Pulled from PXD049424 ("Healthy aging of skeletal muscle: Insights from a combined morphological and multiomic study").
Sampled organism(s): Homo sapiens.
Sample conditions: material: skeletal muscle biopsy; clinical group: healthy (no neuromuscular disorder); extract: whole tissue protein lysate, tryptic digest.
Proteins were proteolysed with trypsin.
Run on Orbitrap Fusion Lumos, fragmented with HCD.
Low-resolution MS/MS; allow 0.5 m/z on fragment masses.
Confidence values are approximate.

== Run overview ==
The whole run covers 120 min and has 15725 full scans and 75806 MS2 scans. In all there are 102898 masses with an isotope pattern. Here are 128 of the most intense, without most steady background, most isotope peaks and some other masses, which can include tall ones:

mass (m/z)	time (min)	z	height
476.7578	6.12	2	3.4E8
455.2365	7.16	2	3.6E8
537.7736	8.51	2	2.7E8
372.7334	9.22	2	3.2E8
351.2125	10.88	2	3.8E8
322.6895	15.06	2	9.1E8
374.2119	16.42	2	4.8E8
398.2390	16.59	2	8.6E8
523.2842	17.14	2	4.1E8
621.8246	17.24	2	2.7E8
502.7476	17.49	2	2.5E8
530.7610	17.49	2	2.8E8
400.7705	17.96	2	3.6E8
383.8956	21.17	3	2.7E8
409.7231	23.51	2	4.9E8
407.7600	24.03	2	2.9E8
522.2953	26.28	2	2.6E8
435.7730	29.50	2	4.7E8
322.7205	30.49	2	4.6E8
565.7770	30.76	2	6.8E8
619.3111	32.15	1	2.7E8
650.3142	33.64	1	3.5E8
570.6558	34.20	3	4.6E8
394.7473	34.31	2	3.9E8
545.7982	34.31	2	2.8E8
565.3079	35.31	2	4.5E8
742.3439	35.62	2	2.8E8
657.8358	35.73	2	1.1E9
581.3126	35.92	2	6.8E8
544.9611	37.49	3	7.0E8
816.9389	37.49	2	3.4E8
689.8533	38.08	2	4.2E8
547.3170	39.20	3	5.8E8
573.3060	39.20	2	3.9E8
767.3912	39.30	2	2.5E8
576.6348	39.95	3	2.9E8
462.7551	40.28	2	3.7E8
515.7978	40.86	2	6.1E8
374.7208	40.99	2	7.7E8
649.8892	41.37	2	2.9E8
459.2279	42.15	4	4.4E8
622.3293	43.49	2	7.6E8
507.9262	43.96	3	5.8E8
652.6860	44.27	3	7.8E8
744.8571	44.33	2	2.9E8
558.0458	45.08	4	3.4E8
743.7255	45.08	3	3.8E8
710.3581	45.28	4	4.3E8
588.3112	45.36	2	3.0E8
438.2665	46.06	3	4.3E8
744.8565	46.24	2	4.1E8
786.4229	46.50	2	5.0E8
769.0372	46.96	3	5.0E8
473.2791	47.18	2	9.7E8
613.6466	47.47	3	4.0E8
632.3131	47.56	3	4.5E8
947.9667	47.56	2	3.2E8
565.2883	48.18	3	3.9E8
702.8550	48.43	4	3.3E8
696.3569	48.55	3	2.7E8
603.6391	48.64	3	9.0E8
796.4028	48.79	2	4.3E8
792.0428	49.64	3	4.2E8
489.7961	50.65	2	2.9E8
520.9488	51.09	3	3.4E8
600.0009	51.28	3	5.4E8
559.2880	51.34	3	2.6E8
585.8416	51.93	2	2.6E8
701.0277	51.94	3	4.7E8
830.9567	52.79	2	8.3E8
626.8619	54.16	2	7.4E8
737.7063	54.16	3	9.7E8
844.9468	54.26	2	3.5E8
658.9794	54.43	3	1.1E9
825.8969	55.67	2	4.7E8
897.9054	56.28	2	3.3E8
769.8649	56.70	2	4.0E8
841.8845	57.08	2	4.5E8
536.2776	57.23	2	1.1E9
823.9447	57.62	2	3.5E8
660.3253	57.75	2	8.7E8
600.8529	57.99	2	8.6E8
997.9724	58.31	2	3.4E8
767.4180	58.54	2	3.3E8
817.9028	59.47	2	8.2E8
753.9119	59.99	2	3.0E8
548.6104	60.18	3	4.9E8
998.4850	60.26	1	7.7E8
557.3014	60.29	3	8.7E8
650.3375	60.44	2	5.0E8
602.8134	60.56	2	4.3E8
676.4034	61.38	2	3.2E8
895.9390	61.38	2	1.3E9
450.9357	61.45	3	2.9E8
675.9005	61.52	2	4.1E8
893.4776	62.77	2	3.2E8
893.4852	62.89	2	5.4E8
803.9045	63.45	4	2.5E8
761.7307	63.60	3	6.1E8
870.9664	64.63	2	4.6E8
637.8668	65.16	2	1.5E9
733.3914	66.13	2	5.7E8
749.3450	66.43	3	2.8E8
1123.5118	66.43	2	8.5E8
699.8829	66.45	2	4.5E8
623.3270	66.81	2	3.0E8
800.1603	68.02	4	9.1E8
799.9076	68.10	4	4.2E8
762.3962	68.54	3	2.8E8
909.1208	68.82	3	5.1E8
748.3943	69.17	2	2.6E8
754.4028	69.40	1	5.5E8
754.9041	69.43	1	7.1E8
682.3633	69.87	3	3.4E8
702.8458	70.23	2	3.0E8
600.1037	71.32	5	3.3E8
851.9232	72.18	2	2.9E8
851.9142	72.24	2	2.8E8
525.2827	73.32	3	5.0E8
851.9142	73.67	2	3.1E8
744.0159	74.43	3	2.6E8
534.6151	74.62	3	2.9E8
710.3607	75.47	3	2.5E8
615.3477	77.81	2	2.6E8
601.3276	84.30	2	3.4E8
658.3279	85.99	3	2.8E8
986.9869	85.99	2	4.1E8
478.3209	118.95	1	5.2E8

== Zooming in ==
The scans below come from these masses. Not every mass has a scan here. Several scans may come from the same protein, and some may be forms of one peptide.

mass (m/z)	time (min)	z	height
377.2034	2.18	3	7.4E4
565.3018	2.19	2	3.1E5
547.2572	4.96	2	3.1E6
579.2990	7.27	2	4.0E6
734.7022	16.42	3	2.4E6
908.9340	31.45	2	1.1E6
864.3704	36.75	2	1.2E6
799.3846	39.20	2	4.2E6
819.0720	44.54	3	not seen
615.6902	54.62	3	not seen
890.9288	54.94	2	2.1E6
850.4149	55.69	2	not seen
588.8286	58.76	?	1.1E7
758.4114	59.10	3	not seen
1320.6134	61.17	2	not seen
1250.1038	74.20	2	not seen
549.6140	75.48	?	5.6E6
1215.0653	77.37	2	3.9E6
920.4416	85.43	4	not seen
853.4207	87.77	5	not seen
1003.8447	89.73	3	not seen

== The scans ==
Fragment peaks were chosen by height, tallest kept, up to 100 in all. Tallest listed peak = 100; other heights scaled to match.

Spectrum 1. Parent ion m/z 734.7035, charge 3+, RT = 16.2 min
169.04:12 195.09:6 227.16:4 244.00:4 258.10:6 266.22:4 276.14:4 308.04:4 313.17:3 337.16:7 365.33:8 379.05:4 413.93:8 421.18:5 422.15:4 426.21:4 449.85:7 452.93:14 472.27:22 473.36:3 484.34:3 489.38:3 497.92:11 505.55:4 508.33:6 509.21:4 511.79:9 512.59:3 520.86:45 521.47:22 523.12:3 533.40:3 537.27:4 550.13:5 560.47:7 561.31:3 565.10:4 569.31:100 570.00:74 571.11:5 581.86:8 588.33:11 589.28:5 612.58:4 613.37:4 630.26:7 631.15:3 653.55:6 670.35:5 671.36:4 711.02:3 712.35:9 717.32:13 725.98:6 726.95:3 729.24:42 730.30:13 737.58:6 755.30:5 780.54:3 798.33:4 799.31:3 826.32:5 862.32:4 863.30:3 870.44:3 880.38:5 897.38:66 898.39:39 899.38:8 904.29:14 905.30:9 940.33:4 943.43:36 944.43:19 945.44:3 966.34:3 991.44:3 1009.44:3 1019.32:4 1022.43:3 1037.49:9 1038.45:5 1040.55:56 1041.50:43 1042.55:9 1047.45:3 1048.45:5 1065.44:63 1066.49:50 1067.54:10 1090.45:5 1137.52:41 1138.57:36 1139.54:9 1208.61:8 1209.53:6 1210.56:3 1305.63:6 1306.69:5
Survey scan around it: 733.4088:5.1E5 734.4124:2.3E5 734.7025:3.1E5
Peptide candidates:
1. KEENEVPAPAPPPEEPSKEK [99%]
Source protein: Myosin-binding protein C, slow-type (MYBPC1, Q00872)
Fragment annotation: 276.14 [y2], 472.27 [y8++], 497.92 [b9++], 520.86 [y9++], 533.40 [b10++], 569.31 [y10++], 581.86 [b11++], 588.33 [y5], 589.28 [y5 isotope], 712.35 [b6-NH3], 717.32 [y6], 729.24 [b6], 730.30 [b6 isotope], 826.32 [b7], 880.38 [b8-NH3], 897.38 [b8], 898.39 [b8 isotope], 943.43 [y8], 944.43 [y8 isotope], 1022.43 [y9-H2O], 1037.49 [y19++], 1040.55 [y9], 1041.50 [y9 isotope], 1047.45 [b10-H2O], 1065.44 [b10], 1066.49 [b10 isotope], 1137.52 [y10], 1138.57 [y10 isotope], 1208.61 [y11], 1209.53 [y11 isotope], 1305.63 [y12], 1306.69 [y12 isotope]

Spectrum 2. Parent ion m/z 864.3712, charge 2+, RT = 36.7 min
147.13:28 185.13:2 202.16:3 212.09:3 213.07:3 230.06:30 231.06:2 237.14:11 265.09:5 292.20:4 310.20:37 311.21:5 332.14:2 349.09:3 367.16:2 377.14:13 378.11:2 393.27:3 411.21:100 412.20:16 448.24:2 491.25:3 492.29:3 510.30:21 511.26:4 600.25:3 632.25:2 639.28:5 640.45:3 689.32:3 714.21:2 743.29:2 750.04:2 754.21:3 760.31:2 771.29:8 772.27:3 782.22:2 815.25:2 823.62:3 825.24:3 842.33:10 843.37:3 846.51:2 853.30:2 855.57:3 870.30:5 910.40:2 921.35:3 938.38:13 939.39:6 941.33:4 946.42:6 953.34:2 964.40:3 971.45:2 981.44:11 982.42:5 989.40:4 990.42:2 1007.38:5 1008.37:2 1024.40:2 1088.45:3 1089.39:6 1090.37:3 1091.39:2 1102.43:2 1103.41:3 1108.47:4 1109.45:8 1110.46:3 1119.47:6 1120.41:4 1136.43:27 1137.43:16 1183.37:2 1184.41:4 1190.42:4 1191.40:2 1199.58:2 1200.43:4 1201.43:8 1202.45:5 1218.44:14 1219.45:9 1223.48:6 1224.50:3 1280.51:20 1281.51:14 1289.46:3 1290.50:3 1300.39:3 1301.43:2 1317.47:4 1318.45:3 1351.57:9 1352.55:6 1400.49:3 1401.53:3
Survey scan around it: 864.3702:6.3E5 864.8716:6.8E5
Peptide candidates:
1. DNFAGNYRC[Trioxidation]EVTYK [90%]
Source protein: Myosin-binding protein C, slow-type (MYBPC1, Q00872)
Fragment annotation: 147.13 [y1], 202.16 [a2], 212.09 [b2-H2O], 213.07 [b2-NH3], 230.06 [b2], 292.20 [y2-H2O], 310.20 [y2], 349.09 [a3], 377.14 [b3], 378.11 [b3 isotope], 393.27 [y3-H2O], 411.21 [y3], 412.20 [y3 isotope], 448.24 [b4], 492.29 [y4-H2O], 510.30 [y4], 511.26 [y4 isotope], 639.28 [y5], 640.45 [y5 isotope], 782.22 [b7], 910.40 [a8], 921.35 [b8-NH3], 938.38 [b8], 939.39 [b8 isotope], 946.42 [y7], 1089.39 [b9], 1090.37 [b9 isotope], 1109.45 [y8], 1110.46 [y8 isotope], 1190.42 [a10], 1200.43 [b10-H2O], 1201.43 [b10-NH3], 1202.45 [b10-NH3 isotope], 1218.44 [b10], 1219.45 [b10 isotope], 1223.48 [y9], 1224.50 [y9 isotope], 1280.51 [y10], 1281.51 [y10 isotope], 1300.39 [b11-NH3], 1301.43 [b11-NH3 isotope], 1317.47 [b11], 1318.45 [b11 isotope], 1351.57 [y11], 1352.55 [y11 isotope], 1400.49 [b12-H2O]

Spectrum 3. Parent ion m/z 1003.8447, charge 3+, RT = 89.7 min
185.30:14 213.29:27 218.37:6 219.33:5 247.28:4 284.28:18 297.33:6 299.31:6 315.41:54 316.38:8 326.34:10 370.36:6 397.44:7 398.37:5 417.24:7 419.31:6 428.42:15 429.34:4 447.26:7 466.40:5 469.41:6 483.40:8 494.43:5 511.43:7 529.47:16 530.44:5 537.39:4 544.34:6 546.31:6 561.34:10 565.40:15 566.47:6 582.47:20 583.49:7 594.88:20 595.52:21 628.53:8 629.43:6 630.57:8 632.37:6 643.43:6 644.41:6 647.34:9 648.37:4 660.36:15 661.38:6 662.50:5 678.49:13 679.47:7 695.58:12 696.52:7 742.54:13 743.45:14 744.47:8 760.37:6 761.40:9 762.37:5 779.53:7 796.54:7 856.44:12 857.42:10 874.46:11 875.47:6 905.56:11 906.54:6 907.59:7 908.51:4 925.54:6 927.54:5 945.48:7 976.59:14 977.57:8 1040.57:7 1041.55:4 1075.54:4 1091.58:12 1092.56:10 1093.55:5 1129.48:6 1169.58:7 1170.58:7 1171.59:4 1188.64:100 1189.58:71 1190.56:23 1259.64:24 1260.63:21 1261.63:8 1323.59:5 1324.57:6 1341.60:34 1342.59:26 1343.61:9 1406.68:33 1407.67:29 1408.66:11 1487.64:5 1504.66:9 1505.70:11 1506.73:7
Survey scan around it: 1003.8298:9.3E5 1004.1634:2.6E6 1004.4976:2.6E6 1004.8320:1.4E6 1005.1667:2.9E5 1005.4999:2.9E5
Peptide candidates:
1. LVIANALTEDEGDYVFAPDAYNVTLPAK [99%]
Source protein: Myosin-binding protein C, slow-type (MYBPC1, Q00872)
Fragment annotation: 185.30 [a2], 213.29 [b2], 218.37 [y2], 297.33 [y3-H2O], 315.41 [y3], 326.34 [b3], 397.44 [b4], 428.42 [y4], 429.34 [y4 isotope], 494.43 [b5-NH3], 529.47 [y5], 530.44 [y5 isotope], 565.40 [b6-NH3], 566.47 [b6-NH3 isotope], 582.47 [b6], 583.49 [b6 isotope], 594.88 [y11++], 628.53 [y6], 630.57 [y12++], 678.49 [b7-NH3], 679.47 [b7-NH3 isotope], 695.58 [b7], 696.52 [b7 isotope], 742.54 [y7], 779.53 [b8-NH3], 796.54 [b8], 905.56 [y8], 906.54 [y8 isotope], 907.59 [b9-H2O], 925.54 [b9], 976.59 [y9], 977.57 [y9 isotope], 1040.57 [b10], 1041.55 [b10 isotope], 1091.58 [y10], 1092.56 [y10 isotope], 1169.58 [b11], 1188.64 [y11], 1189.58 [y11 isotope], 1259.64 [y12], 1260.63 [y12 isotope], 1341.60 [b13], 1342.59 [b13 isotope], 1406.68 [y13], 1407.67 [y13 isotope], 1504.66 [b14], 1505.70 [y14], 1506.73 [y14 isotope]

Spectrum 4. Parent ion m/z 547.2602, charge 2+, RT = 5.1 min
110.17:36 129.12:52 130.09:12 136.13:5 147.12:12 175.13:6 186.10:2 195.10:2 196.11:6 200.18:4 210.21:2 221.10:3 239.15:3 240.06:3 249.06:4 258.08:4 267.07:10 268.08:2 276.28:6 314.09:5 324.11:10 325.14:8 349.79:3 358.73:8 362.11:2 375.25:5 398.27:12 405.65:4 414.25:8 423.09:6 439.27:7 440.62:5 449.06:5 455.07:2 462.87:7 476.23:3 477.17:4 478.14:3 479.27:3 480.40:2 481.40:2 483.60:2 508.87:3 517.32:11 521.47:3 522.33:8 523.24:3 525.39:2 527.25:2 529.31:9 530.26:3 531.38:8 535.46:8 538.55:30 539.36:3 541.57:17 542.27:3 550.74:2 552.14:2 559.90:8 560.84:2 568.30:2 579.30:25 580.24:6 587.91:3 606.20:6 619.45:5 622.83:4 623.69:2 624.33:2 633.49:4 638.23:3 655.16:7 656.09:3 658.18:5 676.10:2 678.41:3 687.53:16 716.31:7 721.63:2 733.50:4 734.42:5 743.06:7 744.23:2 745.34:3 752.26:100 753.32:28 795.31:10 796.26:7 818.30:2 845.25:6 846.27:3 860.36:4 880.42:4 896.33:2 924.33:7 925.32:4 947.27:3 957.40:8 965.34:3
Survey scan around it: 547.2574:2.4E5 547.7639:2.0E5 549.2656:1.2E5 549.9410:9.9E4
Peptide candidates: no reliable match

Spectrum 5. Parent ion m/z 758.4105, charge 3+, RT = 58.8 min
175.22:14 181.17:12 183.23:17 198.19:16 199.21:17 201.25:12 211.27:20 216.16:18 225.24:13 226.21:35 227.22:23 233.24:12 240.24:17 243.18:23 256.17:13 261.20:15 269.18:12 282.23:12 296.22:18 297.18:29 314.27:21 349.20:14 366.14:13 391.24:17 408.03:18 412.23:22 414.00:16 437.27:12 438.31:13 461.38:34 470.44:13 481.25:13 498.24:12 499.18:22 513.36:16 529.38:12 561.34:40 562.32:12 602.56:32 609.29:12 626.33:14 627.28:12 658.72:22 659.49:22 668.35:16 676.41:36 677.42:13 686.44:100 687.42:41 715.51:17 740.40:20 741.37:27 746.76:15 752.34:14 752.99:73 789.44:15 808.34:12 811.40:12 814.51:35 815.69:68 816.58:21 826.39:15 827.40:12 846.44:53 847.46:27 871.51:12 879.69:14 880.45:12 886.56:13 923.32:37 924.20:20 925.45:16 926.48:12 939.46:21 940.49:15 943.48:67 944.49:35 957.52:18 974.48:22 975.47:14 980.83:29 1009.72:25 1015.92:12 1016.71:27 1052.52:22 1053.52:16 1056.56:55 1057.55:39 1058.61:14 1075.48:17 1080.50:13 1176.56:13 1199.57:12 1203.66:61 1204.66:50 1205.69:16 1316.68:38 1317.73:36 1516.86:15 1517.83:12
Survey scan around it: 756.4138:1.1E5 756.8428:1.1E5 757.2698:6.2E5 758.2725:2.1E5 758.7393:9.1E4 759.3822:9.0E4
Peptide candidates:
1. QNAN[Deamidated]SQLSILFIEKPQGGTVK [95%]
Source protein: Myosin-binding protein C, slow-type (MYBPC1, Q00872)
Fragment annotation: 243.18 [b2], 461.38 [y5], 499.18 [b5-NH3], 602.56 [y11++], 609.29 [b11++], 668.35 [y7-H2O], 686.44 [y7], 687.42 [y7 isotope], 715.51 [y13++], 814.51 [y8], 815.69 [y15++], 826.39 [b8-H2O], 879.69 [y16++], 923.32 [y17++], 925.45 [y9-H2O], 939.46 [b9-H2O], 940.49 [b9-H2O isotope], 943.48 [y9], 944.49 [y9 isotope], 957.52 [b9], 980.83 [y18++], 1052.52 [b10-H2O], 1053.52 [b10-H2O isotope], 1056.56 [y10], 1057.55 [y10 isotope], 1199.57 [b11-H2O], 1203.66 [y11], 1204.66 [y11 isotope], 1316.68 [y12], 1317.73 [y12 isotope], 1516.86 [y14], 1517.83 [y14 isotope]

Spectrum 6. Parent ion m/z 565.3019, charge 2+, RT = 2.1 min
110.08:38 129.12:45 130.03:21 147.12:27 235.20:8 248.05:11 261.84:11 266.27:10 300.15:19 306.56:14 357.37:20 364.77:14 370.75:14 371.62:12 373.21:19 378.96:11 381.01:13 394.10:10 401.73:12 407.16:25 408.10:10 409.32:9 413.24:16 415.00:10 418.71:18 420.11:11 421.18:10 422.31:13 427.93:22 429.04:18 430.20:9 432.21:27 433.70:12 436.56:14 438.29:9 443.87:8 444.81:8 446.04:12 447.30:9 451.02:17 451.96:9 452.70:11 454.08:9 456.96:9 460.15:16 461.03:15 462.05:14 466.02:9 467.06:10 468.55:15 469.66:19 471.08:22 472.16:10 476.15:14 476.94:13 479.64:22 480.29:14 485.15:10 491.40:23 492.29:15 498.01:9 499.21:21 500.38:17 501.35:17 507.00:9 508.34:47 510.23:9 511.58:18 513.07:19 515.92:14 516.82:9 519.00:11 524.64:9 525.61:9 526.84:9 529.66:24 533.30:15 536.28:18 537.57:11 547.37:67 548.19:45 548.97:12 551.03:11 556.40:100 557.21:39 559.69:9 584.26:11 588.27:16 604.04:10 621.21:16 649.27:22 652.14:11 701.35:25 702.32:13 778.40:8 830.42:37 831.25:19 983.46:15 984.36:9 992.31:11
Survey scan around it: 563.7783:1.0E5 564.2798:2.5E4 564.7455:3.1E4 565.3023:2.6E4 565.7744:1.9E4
Peptide candidates:
1. NGQEIRPSTK [99%]
Source protein: Myosin-binding protein C, slow-type (MYBPC1, Q00872)
Fragment annotation: 129.12 [y1-H2O], 147.12 [y1], 248.05 [y2], 300.15 [b3], 432.21 [y4], 508.34 [y9++], 556.40 [prec-H2O++], 588.27 [y5], 701.35 [y6], 702.32 [y6 isotope], 778.40 [b7-NH3], 830.42 [y7], 831.25 [y7 isotope], 983.46 [b9], 984.36 [b9 isotope]

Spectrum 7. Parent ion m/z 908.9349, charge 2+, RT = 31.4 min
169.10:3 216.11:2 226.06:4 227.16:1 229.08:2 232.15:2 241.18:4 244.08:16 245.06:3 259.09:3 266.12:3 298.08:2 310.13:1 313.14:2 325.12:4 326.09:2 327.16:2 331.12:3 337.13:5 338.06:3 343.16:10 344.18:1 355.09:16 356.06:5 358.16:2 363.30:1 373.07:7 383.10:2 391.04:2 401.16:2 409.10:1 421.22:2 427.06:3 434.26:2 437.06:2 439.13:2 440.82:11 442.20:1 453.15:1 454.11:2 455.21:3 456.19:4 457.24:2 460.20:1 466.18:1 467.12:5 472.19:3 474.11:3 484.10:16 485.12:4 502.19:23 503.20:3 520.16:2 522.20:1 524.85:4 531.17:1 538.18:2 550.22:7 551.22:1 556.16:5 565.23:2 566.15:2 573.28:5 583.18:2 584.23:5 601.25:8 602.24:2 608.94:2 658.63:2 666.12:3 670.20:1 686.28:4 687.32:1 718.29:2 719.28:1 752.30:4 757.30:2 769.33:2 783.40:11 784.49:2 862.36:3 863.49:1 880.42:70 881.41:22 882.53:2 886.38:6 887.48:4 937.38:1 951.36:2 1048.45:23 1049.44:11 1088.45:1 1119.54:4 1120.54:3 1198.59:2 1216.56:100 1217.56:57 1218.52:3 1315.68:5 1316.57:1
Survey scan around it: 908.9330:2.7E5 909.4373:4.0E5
Peptide candidates:
1. EENEVPAPAPPPEEPSK [95%]
Source protein: Myosin-binding protein C, slow-type (MYBPC1, Q00872)
Fragment annotation: 216.11 [y2-H2O], 241.18 [b2-H2O], 259.09 [b2], 313.14 [y3-H2O], 331.12 [y3], 355.09 [b3-H2O], 373.07 [b3], 440.82 [y8++], 474.11 [a4], 484.10 [b4-H2O], 502.19 [b4], 503.20 [b4 isotope], 524.85 [y10++], 573.28 [a5], 583.18 [b5-H2O], 584.23 [b5-NH3], 601.25 [b5], 602.24 [b5 isotope], 608.94 [y12++], 686.28 [y6], 687.32 [y6 isotope], 752.30 [b7-NH3], 783.40 [y7], 784.49 [y7 isotope], 862.36 [y8-H2O], 880.42 [y8], 881.41 [y8 isotope], 1048.45 [y10], 1049.44 [y10 isotope], 1119.54 [y11], 1120.54 [y11 isotope], 1216.56 [y12], 1217.56 [y12 isotope], 1315.68 [y13], 1316.57 [y13 isotope]

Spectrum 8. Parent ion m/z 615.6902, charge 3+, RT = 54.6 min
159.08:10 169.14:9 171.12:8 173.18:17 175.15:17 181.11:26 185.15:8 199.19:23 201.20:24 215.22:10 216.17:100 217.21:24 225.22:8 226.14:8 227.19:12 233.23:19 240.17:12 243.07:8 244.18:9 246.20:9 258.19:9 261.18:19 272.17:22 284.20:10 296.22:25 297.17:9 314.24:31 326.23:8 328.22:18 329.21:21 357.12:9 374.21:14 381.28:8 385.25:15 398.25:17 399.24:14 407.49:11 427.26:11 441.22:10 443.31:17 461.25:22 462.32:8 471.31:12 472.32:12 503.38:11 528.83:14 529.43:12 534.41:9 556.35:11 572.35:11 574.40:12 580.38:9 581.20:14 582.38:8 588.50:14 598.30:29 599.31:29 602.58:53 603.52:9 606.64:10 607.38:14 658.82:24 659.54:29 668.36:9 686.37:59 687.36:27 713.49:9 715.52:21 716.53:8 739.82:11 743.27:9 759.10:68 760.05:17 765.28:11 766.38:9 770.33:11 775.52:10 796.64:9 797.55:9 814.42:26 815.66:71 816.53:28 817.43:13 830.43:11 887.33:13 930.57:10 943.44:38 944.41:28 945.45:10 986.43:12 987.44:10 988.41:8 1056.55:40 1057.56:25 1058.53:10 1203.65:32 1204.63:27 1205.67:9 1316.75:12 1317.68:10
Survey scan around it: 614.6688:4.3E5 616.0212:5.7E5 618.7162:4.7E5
Relative to scan 5, this peptide measures about 428.16 Da lighter. Recurring here: scan 5's y8, y9, y10, y11, y11++, y12, y13++ and y15++.
Peptide candidates:
1. SQLSILFIEKPQGGTVK [99%]
Source protein: Myosin-binding protein C, slow-type (MYBPC1, Q00872)
Fragment annotation: 216.17 [b2], 246.20 [y2], 329.21 [b3 or y3-H2O], 461.25 [y5], 462.32 [y5 isotope], 472.32 [y9++], 528.83 [y10++], 580.38 [b10++], 602.58 [y11++], 658.82 [y12++], 668.36 [y7-H2O], 686.37 [y7], 687.36 [y7 isotope], 715.52 [y13++], 759.10 [y14++], 814.42 [y8], 815.66 [y15++], 943.44 [y9], 944.41 [y9 isotope], 1056.55 [y10], 1057.56 [y10 isotope], 1203.65 [y11], 1204.63 [y11 isotope], 1316.75 [y12], 1317.68 [y12 isotope]

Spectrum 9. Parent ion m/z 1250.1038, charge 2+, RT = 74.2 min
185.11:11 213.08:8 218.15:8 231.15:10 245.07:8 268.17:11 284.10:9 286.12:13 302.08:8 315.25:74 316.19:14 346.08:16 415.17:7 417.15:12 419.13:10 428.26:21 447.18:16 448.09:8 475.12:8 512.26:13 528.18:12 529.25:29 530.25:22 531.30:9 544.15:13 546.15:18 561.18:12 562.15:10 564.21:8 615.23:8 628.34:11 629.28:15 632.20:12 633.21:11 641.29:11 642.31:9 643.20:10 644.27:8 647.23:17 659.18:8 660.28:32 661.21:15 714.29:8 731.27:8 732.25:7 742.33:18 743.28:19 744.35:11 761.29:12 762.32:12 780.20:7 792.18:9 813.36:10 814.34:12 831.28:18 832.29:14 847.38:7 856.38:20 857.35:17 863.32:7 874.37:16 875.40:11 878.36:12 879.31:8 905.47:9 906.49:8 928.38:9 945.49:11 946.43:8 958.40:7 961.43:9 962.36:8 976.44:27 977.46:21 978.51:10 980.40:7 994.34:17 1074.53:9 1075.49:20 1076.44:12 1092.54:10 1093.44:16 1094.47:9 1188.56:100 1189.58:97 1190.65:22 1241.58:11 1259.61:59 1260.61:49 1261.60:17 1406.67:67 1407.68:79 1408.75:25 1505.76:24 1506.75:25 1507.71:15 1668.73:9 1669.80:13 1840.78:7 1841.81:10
Compared with scan 3, the neutral mass is about 510.32 Da lighter. The peaks in common include scan 3's y5, y6, y7, y8, y11, y12, y13 and y14. Shifted by that mass: that scan's b7 to 185.11 (b2 here), b8 to 286.12 (b3 here), b9 to 415.17 (b4 here), b11 to 659.18 (b6 here), b13 to 831.28 (b8 here).
Peptide candidates:
1. ALTEDEGDYVFAPDAYNVTLPAK [99%]
Source protein: Myosin-binding protein C, slow-type (MYBPC1, Q00872)
Fragment annotation: 185.11 [b2], 218.15 [y2], 268.17 [b3-H2O], 286.12 [b3], 315.25 [y3], 415.17 [b4], 428.26 [y4], 512.26 [y5-NH3 or b5-H2O], 529.25 [y5], 628.34 [y6], 641.29 [b6-H2O], 659.18 [b6], 742.33 [y7], 813.36 [b8-H2O], 831.28 [b8], 905.47 [y8], 958.40 [y9-H2O], 976.44 [y9 or b9-H2O], 994.34 [b9], 1074.53 [y10-NH3], 1075.49 [b10-H2O], 1076.44 [b10-H2O isotope], 1093.44 [b10], 1094.47 [b10 isotope], 1188.56 [y11], 1259.61 [y12], 1260.61 [y12 isotope], 1406.67 [y13], 1505.76 [y14], 1506.75 [y14 isotope], 1668.73 [y15], 1840.78 [y17]

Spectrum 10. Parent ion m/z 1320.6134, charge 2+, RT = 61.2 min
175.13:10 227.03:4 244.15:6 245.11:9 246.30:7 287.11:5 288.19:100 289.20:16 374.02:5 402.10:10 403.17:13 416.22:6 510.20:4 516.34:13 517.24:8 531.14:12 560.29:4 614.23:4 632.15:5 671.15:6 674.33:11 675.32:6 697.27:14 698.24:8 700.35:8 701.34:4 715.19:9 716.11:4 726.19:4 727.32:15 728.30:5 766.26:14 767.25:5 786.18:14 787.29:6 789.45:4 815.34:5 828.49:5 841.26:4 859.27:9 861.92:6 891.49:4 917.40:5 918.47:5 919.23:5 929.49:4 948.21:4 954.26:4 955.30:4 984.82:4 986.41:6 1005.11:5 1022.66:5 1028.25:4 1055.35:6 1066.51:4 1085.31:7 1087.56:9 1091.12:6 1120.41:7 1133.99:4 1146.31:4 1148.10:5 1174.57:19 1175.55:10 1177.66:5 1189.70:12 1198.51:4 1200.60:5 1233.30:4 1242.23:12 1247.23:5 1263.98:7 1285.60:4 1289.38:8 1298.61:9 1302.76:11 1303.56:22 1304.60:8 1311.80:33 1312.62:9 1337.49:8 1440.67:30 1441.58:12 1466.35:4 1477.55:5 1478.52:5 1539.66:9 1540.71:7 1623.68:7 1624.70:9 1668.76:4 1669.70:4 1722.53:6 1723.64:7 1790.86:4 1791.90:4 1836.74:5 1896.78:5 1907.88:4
Peptide candidates:
1. FDSC[Carbamidomethyl]SFDLEVHESTGTTPNIDIR [90%]
Source protein: Myosin-binding protein C, slow-type (MYBPC1, Q00872)
Fragment annotation: 175.13 [y1], 245.11 [b2-H2O], 288.19 [y2], 403.17 [y3], 510.20 [b4], 516.34 [y4], 726.19 [b6-H2O], 727.32 [y6], 728.30 [y6 isotope], 828.49 [y7], 841.26 [b7-H2O], 859.27 [b7], 891.49 [y16++], 929.49 [y8], 954.26 [b8-H2O], 986.41 [y9], 1022.66 [y18++], 1087.56 [y10], 1174.57 [y11], 1175.55 [y11 isotope], 1189.70 [y21++], 1200.60 [b10], 1285.60 [y12-H2O], 1303.56 [y12], 1304.60 [y12 isotope], 1311.80 [prec-H2O++], 1337.49 [b11], 1440.67 [y13], 1441.58 [y13 isotope], 1539.66 [y14], 1540.71 [y14 isotope], 1668.76 [y15], 1669.70 [y15 isotope]

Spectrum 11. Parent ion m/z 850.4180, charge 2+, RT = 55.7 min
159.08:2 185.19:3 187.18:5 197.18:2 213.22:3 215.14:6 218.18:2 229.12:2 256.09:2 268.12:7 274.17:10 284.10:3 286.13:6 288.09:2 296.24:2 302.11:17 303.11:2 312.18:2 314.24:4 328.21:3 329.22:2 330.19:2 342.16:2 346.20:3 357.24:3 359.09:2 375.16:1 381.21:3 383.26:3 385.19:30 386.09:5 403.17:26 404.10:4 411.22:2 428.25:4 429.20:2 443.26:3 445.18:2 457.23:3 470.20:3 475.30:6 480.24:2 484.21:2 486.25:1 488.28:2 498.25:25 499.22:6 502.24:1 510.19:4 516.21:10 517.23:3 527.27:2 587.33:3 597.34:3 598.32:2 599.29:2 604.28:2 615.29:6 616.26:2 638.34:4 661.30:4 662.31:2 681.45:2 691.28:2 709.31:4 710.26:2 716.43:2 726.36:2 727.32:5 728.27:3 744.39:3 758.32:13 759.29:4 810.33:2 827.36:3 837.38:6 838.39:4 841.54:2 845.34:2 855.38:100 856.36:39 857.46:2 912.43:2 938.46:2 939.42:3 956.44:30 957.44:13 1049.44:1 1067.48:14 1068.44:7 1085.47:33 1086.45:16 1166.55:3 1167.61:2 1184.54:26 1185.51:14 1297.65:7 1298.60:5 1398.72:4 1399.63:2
Peptide candidates:
1. DWTLVETPPGEEQAK [90%]
Source protein: Myosin-binding protein C, slow-type (MYBPC1, Q00872)
Fragment annotation: 159.08 [Imm-W], 274.17 [a2], 284.10 [b2-H2O], 302.11 [b2], 328.21 [y3-H2O], 346.20 [y3], 385.19 [b3-H2O], 403.17 [b3], 404.10 [b3 isotope], 428.25 [y8++], 457.23 [y4-H2O], 475.30 [y4], 488.28 [a4], 498.25 [b4-H2O], 516.21 [b4], 517.23 [b4 isotope], 597.34 [b5-H2O], 598.32 [b5-H2O isotope], 604.28 [y5], 615.29 [b5], 616.26 [b5 isotope], 661.30 [y6], 662.31 [y6 isotope], 726.36 [b6-H2O], 744.39 [b6], 758.32 [y7], 759.29 [y7 isotope], 827.36 [b7-H2O], 837.38 [y8-H2O], 845.34 [b7], 855.38 [y8], 856.36 [y8 isotope], 938.46 [y9-H2O], 939.42 [y9-NH3], 956.44 [y9], 957.44 [y9 isotope], 1067.48 [y10-H2O], 1085.47 [y10], 1086.45 [y10 isotope], 1166.55 [y11-H2O], 1184.54 [y11], 1185.51 [y11 isotope], 1297.65 [y12], 1298.60 [y12 isotope], 1398.72 [y13], 1399.63 [y13 isotope]

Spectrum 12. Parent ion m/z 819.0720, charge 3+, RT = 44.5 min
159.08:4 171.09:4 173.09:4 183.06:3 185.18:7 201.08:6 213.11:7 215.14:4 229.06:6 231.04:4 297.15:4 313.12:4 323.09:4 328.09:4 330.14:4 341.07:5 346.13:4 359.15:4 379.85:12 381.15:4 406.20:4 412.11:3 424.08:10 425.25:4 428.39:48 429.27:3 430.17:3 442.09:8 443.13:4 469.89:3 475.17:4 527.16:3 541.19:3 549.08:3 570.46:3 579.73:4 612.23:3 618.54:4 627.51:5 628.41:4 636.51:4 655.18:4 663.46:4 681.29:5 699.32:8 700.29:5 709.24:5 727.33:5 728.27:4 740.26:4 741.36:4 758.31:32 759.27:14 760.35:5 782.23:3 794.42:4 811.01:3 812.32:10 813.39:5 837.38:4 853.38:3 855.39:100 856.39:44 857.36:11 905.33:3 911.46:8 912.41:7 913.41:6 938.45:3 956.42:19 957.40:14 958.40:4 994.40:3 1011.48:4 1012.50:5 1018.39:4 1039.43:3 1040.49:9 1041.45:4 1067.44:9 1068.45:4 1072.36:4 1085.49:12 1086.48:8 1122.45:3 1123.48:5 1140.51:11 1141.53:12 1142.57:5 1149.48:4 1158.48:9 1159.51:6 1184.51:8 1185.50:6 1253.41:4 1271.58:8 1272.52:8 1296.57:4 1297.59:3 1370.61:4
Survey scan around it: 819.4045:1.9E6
Compared with scan 11, the neutral mass is about 755.37 Da heavier. The peaks in common include scan 11's y3, y4, y7, y8, y8++, y9, y10 and y11. Moved by the same mass: that scan's b3 to 1158.48 (b11 here), b4 to 1271.58 (b12 here), b5 to 1370.61 (b13 here).
Peptide candidates:
1. EAGTTPAKDWTLVETPPGEEQAK [99%]
Source protein: Myosin-binding protein C, slow-type (MYBPC1, Q00872)
Fragment annotation: 159.08 [Imm-W], 173.09 [a2], 183.06 [b2-H2O], 341.07 [b4-H2O], 346.13 [y3], 359.15 [b4], 379.85 [y7++], 428.39 [y8++], 475.17 [y4], 579.73 [b11++], 758.31 [y7], 759.27 [y7 isotope], 837.38 [y8-H2O], 853.38 [b9-H2O], 855.39 [y8], 856.39 [y8 isotope], 938.45 [y9-H2O], 956.42 [y9], 957.40 [y9 isotope], 1039.43 [b10-H2O], 1067.44 [y10-H2O], 1085.49 [y10], 1086.48 [y10 isotope], 1140.51 [b11-H2O], 1141.53 [b11-NH3], 1142.57 [b11-NH3 isotope], 1158.48 [b11], 1159.51 [b11 isotope], 1184.51 [y11], 1185.50 [y11 isotope], 1271.58 [b12], 1272.52 [b12 isotope], 1370.61 [b13]

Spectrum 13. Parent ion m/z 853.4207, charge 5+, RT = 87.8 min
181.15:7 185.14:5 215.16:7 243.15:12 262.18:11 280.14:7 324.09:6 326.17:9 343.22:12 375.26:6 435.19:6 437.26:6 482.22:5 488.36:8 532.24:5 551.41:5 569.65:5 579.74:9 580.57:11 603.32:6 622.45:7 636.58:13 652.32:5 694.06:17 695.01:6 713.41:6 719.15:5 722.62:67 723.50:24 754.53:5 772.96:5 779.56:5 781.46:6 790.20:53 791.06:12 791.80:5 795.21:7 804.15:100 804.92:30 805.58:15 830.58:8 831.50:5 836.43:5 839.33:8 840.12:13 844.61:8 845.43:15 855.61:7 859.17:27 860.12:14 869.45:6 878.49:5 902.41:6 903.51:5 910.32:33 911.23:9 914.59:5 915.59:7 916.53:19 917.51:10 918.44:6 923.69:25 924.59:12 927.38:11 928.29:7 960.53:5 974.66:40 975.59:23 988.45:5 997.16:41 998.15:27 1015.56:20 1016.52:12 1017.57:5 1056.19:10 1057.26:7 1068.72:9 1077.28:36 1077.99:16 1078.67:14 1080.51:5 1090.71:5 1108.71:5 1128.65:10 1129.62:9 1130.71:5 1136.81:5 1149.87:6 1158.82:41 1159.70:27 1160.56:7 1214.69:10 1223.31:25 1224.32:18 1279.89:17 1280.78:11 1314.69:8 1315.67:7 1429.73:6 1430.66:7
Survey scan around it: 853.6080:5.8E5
Peptide candidates:
1. WRPPDHIGAAGLDGYVLEYC[Carbamidomethyl]FEGTEDWIVANKDLIDK [90%]
Source protein: a variant or close relative of Myosin-binding protein C, slow-type (MYBPC1, Q00872)
Fragment annotation: 262.18 [y2], 326.17 [b2-NH3], 343.22 [b2], 375.26 [y3], 488.36 [y4], 551.41 [b10++], 579.74 [b11++], 603.32 [y5], 636.58 [b12++], 652.32 [b5], 694.06 [b13++], 722.62 [b14++], 804.15 [b15++], 830.58 [y14++], 845.43 [y7], 859.17 [y15++], 902.41 [b7], 910.32 [b17++], 916.53 [y8], 917.51 [y8 isotope], 923.69 [y16++], 974.66 [b18++], 997.16 [y17++], 1015.56 [y9], 1016.52 [y9 isotope], 1056.19 [b19++], 1077.28 [y18++], 1078.67 [y28+++], 1128.65 [y10], 1129.62 [y10 isotope], 1158.82 [y19++], 1223.31 [y20++], 1279.89 [y21++], 1314.69 [y11], 1315.67 [y11 isotope], 1429.73 [y12]

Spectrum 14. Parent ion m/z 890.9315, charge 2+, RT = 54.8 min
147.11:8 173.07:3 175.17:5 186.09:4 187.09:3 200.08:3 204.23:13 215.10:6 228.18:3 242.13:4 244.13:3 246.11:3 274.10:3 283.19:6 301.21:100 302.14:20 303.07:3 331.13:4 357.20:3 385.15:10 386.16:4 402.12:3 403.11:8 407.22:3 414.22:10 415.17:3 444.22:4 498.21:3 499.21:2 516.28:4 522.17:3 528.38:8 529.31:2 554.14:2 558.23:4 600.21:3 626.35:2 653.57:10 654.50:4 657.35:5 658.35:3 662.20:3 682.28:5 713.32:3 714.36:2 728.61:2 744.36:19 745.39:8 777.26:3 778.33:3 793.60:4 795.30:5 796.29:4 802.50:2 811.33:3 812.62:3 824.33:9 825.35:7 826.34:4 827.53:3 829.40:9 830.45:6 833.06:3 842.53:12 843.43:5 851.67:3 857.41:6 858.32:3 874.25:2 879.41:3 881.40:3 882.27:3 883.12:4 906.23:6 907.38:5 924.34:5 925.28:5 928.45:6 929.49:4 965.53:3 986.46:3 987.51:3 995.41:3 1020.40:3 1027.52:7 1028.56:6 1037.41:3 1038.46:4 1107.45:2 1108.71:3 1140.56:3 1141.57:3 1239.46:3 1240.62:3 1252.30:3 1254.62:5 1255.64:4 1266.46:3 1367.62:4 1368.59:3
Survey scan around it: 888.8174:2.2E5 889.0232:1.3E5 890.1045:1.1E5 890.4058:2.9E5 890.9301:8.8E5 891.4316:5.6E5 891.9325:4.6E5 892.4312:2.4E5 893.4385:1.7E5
Peptide candidates:
1. EIC[Carbamidomethyl]LKC[Trioxidation]EISENIPGK [90%]
Source protein: Myosin-binding protein C, slow-type (MYBPC1, Q00872)
Fragment annotation: 147.11 [y1], 186.09 [y2-H2O], 204.23 [y2], 215.10 [a2], 283.19 [y3-H2O], 301.21 [y3], 385.15 [b3-H2O], 403.11 [b3], 414.22 [y4], 415.17 [y4 isotope], 498.21 [b4-H2O], 516.28 [b4], 528.38 [y5], 529.31 [y5 isotope], 626.35 [b5-H2O], 657.35 [y6], 744.36 [y7], 745.39 [y7 isotope], 777.26 [b6-H2O], 778.33 [b6-NH3], 795.30 [b6], 857.41 [y8], 858.32 [y8 isotope], 924.34 [b7], 986.46 [y9], 1020.40 [b8-NH3], 1037.41 [b8], 1107.45 [b9-NH3], 1367.62 [b11], 1368.59 [b11 isotope]

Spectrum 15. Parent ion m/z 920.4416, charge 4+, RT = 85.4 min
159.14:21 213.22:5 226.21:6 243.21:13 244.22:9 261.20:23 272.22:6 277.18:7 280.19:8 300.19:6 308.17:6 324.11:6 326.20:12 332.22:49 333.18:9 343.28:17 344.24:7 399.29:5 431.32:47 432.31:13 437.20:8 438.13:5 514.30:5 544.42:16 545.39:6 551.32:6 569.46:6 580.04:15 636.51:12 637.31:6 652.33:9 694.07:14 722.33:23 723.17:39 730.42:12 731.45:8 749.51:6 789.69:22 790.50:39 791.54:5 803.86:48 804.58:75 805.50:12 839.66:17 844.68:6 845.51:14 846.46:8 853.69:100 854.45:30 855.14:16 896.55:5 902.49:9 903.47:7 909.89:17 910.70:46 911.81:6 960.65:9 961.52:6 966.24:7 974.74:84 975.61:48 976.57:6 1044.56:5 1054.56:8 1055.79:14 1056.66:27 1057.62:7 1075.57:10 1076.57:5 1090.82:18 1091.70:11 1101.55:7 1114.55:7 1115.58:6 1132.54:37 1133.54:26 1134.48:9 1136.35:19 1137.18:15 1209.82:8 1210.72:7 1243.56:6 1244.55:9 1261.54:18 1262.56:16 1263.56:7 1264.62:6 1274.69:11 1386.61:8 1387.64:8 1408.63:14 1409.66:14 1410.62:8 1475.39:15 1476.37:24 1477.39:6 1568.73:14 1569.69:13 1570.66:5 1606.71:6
Compared with scan 13, this peptide measures about 584.33 Da lighter. The peaks in common include scan 13's b7, b10++, b11++, b12++, b13++, b14++, b15++ and b17++. Moved by the same mass: that scan's y7 to 261.20 (y2 here), y8 to 332.22 (y3 here), y9 to 431.32 (y4 here), y10 to 544.42 (y5 here), y11 to 730.42 (y6 here).
Peptide candidates:
1. WRPPDHIGAAGLDGYVLEYC[Carbamidomethyl]FEGTEDWIVANK [99%]
Source protein: a variant or close relative of Myosin-binding protein C, slow-type (MYBPC1, Q00872)
Fragment annotation: 159.14 [Imm-W], 243.21 [y2-H2O], 261.20 [y2], 326.20 [b2-NH3], 332.22 [y3], 343.28 [b2], 431.32 [y4], 432.31 [y4 isotope], 544.42 [y5], 545.39 [y5 isotope], 551.32 [b10++], 580.04 [b11++], 636.51 [b12++], 652.33 [b5], 694.07 [b13++], 722.33 [b14++], 730.42 [y6], 803.86 [b15++], 845.51 [y7], 846.46 [y7 isotope], 853.69 [b16++], 902.49 [b7], 903.47 [b7 isotope], 909.89 [b17++], 974.74 [b18++ or y8], 1075.57 [y9], 1076.57 [y9 isotope], 1101.55 [b10], 1114.55 [y10-H2O], 1132.54 [y10], 1133.54 [y10 isotope], 1136.35 [b20++], 1209.82 [b21++], 1244.55 [y11-NH3], 1261.54 [y11 or y21++], 1386.61 [b13], 1387.64 [b13 isotope], 1408.63 [y12], 1475.39 [b26++], 1568.73 [y13], 1569.69 [y13 isotope], 1606.71 [b15]

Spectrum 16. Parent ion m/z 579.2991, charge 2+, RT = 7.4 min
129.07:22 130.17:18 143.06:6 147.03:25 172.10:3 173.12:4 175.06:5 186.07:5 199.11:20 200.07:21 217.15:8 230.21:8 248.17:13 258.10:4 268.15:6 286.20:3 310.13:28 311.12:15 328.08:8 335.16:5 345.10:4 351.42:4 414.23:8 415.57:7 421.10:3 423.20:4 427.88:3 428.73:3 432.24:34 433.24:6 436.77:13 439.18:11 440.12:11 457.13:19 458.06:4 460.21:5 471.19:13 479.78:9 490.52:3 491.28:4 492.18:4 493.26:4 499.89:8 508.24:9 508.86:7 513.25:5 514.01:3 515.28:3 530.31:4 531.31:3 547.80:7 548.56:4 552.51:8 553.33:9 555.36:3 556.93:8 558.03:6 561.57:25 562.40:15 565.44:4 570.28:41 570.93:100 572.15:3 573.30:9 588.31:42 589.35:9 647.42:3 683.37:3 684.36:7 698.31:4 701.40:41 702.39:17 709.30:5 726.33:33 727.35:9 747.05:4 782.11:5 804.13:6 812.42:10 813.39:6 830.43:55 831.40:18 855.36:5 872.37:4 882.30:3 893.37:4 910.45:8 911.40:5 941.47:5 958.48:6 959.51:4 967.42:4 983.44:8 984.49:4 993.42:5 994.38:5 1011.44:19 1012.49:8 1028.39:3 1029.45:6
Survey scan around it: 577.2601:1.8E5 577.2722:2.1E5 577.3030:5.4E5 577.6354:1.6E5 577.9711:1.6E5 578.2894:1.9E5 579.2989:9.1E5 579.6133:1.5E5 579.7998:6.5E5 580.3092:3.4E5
Relative to scan 6, the neutral mass is about 27.99 Da heavier. Recurring here: that scan's y1, y2, y4, y5, y6, y7 and y9++. Shifted by that mass: scan 6's b3 to 328.08, b9 to 1011.44.
Peptide candidates:
1. [Formyl]-NGQEIRPSTK [75%]
Source protein: Myosin-binding protein C, slow-type (MYBPC1, Q00872), if the peptide is right
Fragment annotation: 129.07 [y1-H2O], 143.06 [b1], 147.03 [y1], 172.10 [a2], 200.07 [b2], 230.21 [y2-H2O], 248.17 [y2], 310.13 [b3-H2O], 328.08 [b3], 335.16 [y3], 414.23 [y4-H2O], 432.24 [y4], 433.24 [y4 isotope], 439.18 [b4-H2O], 440.12 [b4-NH3], 457.13 [b4], 458.06 [b4 isotope], 479.78 [y8++], 508.24 [y9++], 570.28 [prec-H2O++], 588.31 [y5], 589.35 [y5 isotope], 683.37 [y6-H2O], 684.36 [y6-NH3], 698.31 [a6], 701.40 [y6], 702.39 [y6 isotope], 709.30 [b6-NH3], 726.33 [b6], 727.35 [b6 isotope], 812.42 [y7-H2O], 830.43 [y7], 831.40 [y7 isotope], 893.37 [b8-NH3], 910.45 [b8], 911.40 [b8 isotope], 941.47 [y8-NH3], 958.48 [y8], 959.51 [y8 isotope], 983.44 [a9], 993.42 [b9-H2O], 1011.44 [b9], 1012.49 [b9 isotope]

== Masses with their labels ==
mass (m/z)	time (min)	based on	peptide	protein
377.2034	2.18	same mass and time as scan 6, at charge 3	NGQEIRPSTK	MYBPC1
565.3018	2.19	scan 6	NGQEIRPSTK	MYBPC1
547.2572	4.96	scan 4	unknown	-
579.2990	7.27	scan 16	[Formyl]-NGQEIRPSTK (uncertain)	MYBPC1, if the peptide is right
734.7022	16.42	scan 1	KEENEVPAPAPPPEEPSKEK	MYBPC1
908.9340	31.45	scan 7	EENEVPAPAPPPEEPSK	MYBPC1
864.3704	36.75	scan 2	DNFAGNYRC[Trioxidation]EVTYK	MYBPC1
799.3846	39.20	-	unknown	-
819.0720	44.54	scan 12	EAGTTPAKDWTLVETPPGEEQAK	MYBPC1
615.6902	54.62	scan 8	SQLSILFIEKPQGGTVK	MYBPC1
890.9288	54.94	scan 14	EIC[Carbamidomethyl]LKC[Trioxidation]EISENIPGK	MYBPC1
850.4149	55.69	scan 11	DWTLVETPPGEEQAK	MYBPC1
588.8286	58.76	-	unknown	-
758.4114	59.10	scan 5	QNAN[Deamidated]SQLSILFIEKPQGGTVK	MYBPC1
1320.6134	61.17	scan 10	FDSC[Carbamidomethyl]SFDLEVHESTGTTPNIDIR	MYBPC1
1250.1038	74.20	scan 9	ALTEDEGDYVFAPDAYNVTLPAK	MYBPC1
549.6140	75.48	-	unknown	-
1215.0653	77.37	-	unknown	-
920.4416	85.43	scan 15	WRPPDHIGAAGLDGYVLEYC[Carbamidomethyl]FEGTEDWIVANK	a variant or close relative of MYBPC1
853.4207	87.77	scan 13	WRPPDHIGAAGLDGYVLEYC[Carbamidomethyl]FEGTEDWIVANKDLIDK	a variant or close relative of MYBPC1
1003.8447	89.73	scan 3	LVIANALTEDEGDYVFAPDAYNVTLPAK	MYBPC1

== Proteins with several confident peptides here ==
- Scans 1, 2, 3, 5, 6, 7, 8, 9, 10, 11, 12, 13, 14 and 15: 14 peptides of Myosin-binding protein C, slow-type (MYBPC1, Q00872) or of its close relatives. Scan 16 may belong here too.